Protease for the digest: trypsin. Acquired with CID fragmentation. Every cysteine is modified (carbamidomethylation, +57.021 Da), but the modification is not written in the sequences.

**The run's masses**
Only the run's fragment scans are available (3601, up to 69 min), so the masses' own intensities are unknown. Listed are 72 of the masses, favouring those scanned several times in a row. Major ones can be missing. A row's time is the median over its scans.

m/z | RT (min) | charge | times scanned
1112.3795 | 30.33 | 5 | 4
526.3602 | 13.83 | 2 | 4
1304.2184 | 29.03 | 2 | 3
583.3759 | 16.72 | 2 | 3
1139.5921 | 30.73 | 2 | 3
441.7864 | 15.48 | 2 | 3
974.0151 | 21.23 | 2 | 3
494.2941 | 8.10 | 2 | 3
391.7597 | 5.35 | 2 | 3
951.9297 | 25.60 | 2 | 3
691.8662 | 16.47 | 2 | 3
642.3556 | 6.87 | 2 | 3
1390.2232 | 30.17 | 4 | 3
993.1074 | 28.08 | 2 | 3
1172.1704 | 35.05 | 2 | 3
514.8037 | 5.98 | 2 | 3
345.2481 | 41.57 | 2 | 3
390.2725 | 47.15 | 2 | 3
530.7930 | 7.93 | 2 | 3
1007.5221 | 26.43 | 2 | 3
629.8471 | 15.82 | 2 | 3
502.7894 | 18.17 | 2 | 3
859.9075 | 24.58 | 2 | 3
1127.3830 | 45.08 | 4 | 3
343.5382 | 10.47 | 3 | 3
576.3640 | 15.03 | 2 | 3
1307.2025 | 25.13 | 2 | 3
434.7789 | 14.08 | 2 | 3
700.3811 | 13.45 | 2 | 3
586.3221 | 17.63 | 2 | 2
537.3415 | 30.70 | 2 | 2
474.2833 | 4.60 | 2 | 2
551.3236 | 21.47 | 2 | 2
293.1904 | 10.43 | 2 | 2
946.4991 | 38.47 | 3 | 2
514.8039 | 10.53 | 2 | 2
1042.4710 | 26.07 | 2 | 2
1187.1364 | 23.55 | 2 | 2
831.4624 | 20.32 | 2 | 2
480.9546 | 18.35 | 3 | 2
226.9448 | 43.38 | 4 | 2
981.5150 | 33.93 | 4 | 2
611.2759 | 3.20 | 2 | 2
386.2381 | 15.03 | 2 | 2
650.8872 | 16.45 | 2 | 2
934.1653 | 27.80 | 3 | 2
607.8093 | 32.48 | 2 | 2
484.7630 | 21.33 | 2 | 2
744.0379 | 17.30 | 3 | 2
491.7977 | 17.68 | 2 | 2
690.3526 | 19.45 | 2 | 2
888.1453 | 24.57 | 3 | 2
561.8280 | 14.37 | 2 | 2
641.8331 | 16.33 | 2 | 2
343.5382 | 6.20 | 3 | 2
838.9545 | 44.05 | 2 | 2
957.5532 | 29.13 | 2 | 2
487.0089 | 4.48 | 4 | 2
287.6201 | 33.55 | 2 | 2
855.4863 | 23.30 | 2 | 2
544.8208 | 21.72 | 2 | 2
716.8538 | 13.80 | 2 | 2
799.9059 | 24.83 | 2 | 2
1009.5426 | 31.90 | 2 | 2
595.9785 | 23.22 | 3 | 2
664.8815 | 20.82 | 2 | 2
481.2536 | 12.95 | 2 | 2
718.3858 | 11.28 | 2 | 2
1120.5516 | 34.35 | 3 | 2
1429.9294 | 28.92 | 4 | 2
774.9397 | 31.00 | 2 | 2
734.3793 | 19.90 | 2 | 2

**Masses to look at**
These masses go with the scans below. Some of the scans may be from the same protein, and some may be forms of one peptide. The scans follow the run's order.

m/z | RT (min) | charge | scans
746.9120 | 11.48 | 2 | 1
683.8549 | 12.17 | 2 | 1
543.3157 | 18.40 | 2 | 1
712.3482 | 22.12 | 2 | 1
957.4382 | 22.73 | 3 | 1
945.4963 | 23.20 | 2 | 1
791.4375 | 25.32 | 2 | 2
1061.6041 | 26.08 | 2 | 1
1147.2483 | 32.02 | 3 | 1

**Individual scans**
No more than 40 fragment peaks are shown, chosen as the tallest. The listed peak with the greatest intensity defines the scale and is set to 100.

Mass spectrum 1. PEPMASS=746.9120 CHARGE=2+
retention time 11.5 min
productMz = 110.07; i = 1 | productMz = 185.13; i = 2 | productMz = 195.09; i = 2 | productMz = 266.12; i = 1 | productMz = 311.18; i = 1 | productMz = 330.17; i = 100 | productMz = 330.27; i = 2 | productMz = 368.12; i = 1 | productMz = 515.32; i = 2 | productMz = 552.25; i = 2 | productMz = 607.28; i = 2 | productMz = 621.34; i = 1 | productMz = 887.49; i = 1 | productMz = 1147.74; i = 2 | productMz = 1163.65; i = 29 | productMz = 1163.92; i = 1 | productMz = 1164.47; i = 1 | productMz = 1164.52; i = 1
Assignment: none found

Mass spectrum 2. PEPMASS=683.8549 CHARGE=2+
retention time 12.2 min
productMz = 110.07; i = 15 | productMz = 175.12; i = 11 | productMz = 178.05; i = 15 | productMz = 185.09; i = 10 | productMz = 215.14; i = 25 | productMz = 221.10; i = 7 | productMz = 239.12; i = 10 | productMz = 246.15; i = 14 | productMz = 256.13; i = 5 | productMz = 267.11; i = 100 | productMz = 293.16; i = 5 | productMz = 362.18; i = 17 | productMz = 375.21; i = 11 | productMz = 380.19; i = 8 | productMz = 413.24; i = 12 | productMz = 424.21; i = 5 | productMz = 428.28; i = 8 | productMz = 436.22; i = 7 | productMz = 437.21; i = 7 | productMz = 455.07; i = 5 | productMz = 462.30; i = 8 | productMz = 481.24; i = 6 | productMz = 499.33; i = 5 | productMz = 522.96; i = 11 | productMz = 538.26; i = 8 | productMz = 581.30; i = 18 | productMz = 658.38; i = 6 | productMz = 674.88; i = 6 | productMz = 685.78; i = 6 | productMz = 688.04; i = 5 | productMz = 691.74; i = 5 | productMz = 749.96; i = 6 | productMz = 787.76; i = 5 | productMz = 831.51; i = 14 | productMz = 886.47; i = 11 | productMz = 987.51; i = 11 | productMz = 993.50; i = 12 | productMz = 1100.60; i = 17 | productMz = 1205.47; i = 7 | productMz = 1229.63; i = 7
Assignment: HEITGGNAIVEAR
Posterior probability: 0.99
Peak labels:
ion	m/z
b2	267.11
internal-IT	215.14
y11	1100.60
b3-H2O	362.18
Imm-H	110.07
y2	246.15
y9	886.47
y10	987.51
y1	175.12
a2	239.12
b5	538.26
b3	380.19
y12	1229.63
b4	481.24
y6	658.38

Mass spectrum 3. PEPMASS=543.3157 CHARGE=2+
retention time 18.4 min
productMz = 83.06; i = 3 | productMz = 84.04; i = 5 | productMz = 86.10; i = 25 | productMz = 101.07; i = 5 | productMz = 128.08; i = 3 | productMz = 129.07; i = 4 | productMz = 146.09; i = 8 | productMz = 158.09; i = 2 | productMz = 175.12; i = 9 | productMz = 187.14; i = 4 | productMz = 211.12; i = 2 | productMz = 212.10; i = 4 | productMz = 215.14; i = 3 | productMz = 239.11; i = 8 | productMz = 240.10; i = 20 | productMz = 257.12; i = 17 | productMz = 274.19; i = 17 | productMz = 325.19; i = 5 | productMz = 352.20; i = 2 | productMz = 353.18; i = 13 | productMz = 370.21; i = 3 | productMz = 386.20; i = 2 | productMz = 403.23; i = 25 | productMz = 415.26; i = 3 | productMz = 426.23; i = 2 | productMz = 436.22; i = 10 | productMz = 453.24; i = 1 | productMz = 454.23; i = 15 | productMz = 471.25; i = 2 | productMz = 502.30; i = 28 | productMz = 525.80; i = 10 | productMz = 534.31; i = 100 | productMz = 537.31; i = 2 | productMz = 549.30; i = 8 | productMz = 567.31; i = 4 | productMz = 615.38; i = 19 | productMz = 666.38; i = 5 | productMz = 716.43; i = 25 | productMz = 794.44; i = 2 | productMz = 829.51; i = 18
Assignment: QQLTLVEVR
Posterior probability: 0.99
Peak labels:
ion	m/z
prec-H2O++	534.31
y4	502.30
y6	716.43
y3	403.23
Imm-L/I	86.10
b2-NH3	240.10
y5	615.38
y7	829.51
b2	257.12
y2	274.19
b4-NH3	454.23
b3-NH3	353.18
y1	175.12
b2-H2O	239.11
a1	101.07
Imm-E-H2O	84.04
b6-NH3	666.38
internal-LT-CO	187.14
b5-NH3	567.31
b3	370.21
internal-LT	215.14
y7++	415.26
b3-H2O	352.20
y1-NH3	158.09
b7-H2O	794.44
y3-NH3	386.20
b4-H2O	453.24

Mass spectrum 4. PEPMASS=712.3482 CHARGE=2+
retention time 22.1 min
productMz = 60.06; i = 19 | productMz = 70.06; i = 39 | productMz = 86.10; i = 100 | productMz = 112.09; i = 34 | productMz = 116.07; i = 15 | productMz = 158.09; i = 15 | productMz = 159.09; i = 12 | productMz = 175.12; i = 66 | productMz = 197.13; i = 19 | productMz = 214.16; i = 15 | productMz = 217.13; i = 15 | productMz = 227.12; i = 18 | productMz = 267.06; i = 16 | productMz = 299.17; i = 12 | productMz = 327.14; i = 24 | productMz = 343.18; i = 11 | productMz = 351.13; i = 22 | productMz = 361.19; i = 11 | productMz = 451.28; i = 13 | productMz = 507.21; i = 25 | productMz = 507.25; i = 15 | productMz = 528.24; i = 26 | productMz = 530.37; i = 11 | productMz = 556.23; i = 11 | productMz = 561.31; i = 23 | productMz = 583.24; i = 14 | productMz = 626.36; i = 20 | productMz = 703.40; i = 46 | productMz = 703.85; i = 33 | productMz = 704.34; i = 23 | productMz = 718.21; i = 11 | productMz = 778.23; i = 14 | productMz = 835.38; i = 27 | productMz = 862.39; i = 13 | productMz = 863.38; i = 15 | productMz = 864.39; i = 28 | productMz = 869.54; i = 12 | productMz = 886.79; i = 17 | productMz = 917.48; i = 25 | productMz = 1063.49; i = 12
Assignment: IANADNLESIWR + a sodium ion in place of a proton (+21.982 Da) (site open)
Posterior probability: 0.40
Other contenders: none of these [0.60]
Peak labels:
ion	m/z
Imm-L/I	86.10
y1	175.12
Imm-R-NH3	112.09
prec-NH3++	703.85
a8	835.38
y7	917.48
b5	507.21
y4	561.31
y1-NH3	158.09
b8	863.38
b3	299.17
Imm-W	159.09
b10	1063.49
y2	361.19

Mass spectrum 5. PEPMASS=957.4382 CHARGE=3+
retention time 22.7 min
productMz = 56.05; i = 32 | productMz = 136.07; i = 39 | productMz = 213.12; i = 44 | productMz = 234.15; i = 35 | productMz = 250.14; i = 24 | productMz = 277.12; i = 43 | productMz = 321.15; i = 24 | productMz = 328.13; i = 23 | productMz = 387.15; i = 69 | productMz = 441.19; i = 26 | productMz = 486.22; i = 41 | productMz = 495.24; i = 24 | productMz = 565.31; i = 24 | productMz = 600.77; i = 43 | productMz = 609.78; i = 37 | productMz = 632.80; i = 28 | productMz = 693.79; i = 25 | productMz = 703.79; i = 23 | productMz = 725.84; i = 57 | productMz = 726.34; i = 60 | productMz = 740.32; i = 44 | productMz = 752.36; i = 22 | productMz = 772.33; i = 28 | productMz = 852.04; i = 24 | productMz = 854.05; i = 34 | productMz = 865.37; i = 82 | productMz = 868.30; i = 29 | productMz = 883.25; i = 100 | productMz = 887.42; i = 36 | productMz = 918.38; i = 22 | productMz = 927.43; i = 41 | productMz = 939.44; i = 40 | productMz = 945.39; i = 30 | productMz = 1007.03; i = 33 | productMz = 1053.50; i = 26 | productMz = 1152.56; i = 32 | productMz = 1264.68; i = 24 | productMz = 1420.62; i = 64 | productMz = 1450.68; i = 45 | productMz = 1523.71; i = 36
Assignment: FEYSNGHVGNLMAPDSVSDDGLNIYR
Posterior probability: 0.60
Other contenders: none of these [0.40]
Peak labels:
ion	m/z
b13	1420.62
y13++ 13C	726.34
y13++	725.84
y13	1450.68
b2	277.12
b11-H2O++	600.77
internal-PDSVS	486.22
Imm-Y	136.07
b11++	609.78
y4	565.31
y2-NH3	321.15
y14-H2O++	752.36

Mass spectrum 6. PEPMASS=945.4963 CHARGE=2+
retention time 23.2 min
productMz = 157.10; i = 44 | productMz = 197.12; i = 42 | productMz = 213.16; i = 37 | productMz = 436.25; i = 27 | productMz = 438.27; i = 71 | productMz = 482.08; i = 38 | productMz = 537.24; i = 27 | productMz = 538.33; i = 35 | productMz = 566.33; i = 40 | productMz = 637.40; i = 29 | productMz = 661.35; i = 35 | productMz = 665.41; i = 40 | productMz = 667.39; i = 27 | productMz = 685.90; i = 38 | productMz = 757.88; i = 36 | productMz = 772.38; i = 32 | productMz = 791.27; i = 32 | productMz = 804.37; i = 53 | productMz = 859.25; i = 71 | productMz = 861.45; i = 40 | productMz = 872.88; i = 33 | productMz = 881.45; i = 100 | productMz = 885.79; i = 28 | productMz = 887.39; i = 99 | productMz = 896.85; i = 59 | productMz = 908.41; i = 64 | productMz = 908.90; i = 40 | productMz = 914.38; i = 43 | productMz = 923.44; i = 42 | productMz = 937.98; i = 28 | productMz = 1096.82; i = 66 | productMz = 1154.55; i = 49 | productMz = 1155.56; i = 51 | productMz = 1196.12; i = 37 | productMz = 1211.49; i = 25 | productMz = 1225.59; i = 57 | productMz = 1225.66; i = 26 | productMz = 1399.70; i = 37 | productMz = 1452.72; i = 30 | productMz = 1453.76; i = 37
Assignment: PVLQQVACLGYSSVVNR
Posterior probability: 0.90
Peak labels:
ion	m/z
y8	881.45
b4	438.27
y11	1225.59
y10 13C	1155.56
y10	1154.55
b5	566.33
a5	538.33
y6	661.35
y13	1452.72

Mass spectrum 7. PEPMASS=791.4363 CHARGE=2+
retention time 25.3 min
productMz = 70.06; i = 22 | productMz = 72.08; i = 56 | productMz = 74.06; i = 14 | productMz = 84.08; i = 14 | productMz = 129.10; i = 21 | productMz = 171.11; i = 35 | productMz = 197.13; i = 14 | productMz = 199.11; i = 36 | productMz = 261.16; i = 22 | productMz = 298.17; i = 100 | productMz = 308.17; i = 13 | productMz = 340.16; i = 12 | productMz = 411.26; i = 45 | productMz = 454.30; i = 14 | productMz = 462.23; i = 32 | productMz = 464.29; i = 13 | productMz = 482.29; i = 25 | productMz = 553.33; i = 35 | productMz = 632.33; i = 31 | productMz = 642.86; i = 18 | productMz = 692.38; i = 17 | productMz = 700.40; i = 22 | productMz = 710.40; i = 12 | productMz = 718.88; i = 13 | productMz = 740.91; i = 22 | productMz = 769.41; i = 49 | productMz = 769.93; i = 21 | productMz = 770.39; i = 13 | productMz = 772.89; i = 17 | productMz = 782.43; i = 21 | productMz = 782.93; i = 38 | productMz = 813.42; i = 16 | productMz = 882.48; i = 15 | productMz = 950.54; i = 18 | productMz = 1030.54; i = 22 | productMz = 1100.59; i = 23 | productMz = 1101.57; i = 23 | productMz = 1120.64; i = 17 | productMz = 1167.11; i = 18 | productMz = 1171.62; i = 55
Assignment: TPVLAAFLHGISNNK
Posterior probability: 0.99
Peak labels:
ion	m/z
b3	298.17
Imm-V	72.08
y11	1171.62
y7	769.41
b4	411.26
prec-NH3++	782.93
b2	199.11
a2	171.11
b6	553.33
y4	462.23
y6	632.33
b5	482.29
y10	1100.59
Imm-P	70.06
y2	261.16
y14++	740.91
b7	700.40
y1-H2O	129.10
prec-H2O++	782.43
y12++	642.86
b9	950.54
y13++	692.38
b11	1120.64
y8	882.48
a5	454.30
internal-PV	197.13
Imm-K-NH3	84.08
a1	74.06
internal-LHG	308.17
b5-H2O	464.29

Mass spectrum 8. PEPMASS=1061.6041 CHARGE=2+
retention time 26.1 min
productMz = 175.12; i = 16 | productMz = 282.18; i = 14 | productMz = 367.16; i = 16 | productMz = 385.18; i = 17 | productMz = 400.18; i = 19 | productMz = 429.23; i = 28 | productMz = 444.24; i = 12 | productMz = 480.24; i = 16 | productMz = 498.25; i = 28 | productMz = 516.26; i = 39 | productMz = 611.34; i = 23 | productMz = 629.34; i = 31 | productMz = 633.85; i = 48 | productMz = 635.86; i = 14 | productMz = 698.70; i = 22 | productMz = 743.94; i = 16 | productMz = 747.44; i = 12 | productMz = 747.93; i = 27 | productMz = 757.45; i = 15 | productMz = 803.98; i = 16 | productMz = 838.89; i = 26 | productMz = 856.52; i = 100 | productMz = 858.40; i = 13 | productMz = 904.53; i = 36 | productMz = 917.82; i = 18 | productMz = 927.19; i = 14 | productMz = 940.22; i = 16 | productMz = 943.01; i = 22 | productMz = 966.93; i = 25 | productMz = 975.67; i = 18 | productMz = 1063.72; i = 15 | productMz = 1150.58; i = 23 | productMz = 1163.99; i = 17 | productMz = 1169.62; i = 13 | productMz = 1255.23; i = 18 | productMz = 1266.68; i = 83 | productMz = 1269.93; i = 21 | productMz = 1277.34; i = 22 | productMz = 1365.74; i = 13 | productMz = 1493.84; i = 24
Assignment: SIDTVIKVPGVTLYYQGLR
Posterior probability: 0.90
Peak labels:
ion	m/z
b8	856.52
y11	1266.68
y11++	633.85
b5	516.26
b6	629.34
b5-H2O	498.25
internal-IDTV	429.23
y13	1493.84
b6-H2O	611.34
b14++	743.94
y14++	803.98
b7	757.45
y12	1365.74
y10	1169.62
y13++	747.44

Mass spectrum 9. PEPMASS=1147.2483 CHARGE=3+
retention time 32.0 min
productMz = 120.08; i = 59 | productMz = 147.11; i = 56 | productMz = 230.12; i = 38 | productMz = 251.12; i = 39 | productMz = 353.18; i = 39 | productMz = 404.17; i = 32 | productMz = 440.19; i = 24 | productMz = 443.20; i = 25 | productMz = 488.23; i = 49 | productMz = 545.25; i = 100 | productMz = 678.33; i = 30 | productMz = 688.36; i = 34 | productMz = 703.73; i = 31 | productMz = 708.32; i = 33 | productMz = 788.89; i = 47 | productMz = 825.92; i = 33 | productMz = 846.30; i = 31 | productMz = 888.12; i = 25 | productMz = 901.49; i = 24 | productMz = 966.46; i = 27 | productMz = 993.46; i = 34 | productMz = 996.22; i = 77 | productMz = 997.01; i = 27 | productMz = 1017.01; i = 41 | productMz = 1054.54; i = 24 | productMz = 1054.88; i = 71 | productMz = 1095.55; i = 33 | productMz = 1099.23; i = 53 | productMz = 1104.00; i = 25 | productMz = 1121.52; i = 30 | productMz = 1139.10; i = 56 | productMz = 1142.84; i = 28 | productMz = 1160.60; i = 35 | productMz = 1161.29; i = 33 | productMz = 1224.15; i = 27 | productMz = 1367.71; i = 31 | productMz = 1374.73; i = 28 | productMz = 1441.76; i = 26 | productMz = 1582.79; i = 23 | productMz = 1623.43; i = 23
Assignment: MFGQELLFGRLDKDTLQNVLQVWYGPDEK
Posterior probability: 0.90
Peak labels:
ion	m/z
y5	545.25
y27+++ 13C	1054.88
Imm-F	120.08
y1	147.11
y4	488.23
y17++	1017.01
a2	251.12
y8	993.46
y6	708.32
b14++	825.92
y23++	1367.71
y9	1121.52
b17++	997.01
b21++	1224.15
b8	966.46
y27+++	1054.54
b27++	1582.79

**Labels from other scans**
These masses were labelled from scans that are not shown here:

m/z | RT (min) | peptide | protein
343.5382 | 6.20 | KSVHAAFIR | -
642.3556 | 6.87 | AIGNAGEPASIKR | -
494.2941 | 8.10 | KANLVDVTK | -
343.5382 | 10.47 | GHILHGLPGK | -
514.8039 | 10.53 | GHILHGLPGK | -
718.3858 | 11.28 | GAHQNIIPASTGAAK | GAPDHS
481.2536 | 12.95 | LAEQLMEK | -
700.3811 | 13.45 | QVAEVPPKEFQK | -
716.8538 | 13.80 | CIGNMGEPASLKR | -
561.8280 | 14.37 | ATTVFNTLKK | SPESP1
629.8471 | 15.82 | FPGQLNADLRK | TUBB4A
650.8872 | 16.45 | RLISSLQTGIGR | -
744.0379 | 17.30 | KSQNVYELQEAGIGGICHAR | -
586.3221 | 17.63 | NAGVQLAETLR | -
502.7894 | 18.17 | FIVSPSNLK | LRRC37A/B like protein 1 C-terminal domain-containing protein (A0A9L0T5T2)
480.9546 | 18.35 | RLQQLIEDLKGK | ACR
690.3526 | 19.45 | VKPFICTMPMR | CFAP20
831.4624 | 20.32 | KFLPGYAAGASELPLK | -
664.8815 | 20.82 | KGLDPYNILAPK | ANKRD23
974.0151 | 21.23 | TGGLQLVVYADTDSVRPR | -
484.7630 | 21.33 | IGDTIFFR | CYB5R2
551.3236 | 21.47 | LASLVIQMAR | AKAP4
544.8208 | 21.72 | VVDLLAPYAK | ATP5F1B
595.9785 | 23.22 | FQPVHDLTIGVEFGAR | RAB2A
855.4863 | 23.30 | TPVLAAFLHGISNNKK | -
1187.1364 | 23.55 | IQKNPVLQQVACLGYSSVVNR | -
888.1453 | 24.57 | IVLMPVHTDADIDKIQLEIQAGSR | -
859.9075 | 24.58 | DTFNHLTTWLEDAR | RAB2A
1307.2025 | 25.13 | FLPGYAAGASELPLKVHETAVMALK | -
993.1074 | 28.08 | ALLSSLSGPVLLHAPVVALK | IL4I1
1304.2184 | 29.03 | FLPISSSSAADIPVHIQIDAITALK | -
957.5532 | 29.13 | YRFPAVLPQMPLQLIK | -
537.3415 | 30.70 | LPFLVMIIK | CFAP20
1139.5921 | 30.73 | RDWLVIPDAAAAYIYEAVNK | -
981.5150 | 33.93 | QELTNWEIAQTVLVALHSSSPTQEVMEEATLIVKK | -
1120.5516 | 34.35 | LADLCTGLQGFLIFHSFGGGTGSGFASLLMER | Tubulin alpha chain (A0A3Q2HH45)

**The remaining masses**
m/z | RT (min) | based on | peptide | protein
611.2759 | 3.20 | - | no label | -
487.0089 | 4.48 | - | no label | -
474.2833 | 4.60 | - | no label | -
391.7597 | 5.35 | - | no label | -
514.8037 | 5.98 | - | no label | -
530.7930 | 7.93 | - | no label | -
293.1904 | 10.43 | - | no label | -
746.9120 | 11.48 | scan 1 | no label | -
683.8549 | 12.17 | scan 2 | HEITGGNAIVEAR | -
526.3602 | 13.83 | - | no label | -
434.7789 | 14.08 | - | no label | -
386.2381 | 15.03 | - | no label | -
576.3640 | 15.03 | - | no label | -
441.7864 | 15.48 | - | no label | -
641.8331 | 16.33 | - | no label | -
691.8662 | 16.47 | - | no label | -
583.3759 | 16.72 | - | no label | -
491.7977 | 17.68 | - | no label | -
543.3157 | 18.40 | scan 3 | QQLTLVEVR | -
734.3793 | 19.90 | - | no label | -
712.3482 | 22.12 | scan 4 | IANADNLESIWR + a sodium ion in place of a proton (+21.982 Da) (site open) (only a guess) | -
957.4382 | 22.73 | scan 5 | FEYSNGHVGNLMAPDSVSDDGLNIYR (uncertain) | -
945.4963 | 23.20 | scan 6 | PVLQQVACLGYSSVVNR | -
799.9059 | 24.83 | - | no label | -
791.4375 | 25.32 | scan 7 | TPVLAAFLHGISNNK | -
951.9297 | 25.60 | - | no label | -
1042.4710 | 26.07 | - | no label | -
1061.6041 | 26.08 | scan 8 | SIDTVIKVPGVTLYYQGLR | -
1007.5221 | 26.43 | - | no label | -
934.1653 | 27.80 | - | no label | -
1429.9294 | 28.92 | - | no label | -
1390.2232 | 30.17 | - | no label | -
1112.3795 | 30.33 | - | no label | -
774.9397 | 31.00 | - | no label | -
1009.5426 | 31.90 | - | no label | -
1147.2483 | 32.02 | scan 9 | MFGQELLFGRLDKDTLQNVLQVWYGPDEK | -
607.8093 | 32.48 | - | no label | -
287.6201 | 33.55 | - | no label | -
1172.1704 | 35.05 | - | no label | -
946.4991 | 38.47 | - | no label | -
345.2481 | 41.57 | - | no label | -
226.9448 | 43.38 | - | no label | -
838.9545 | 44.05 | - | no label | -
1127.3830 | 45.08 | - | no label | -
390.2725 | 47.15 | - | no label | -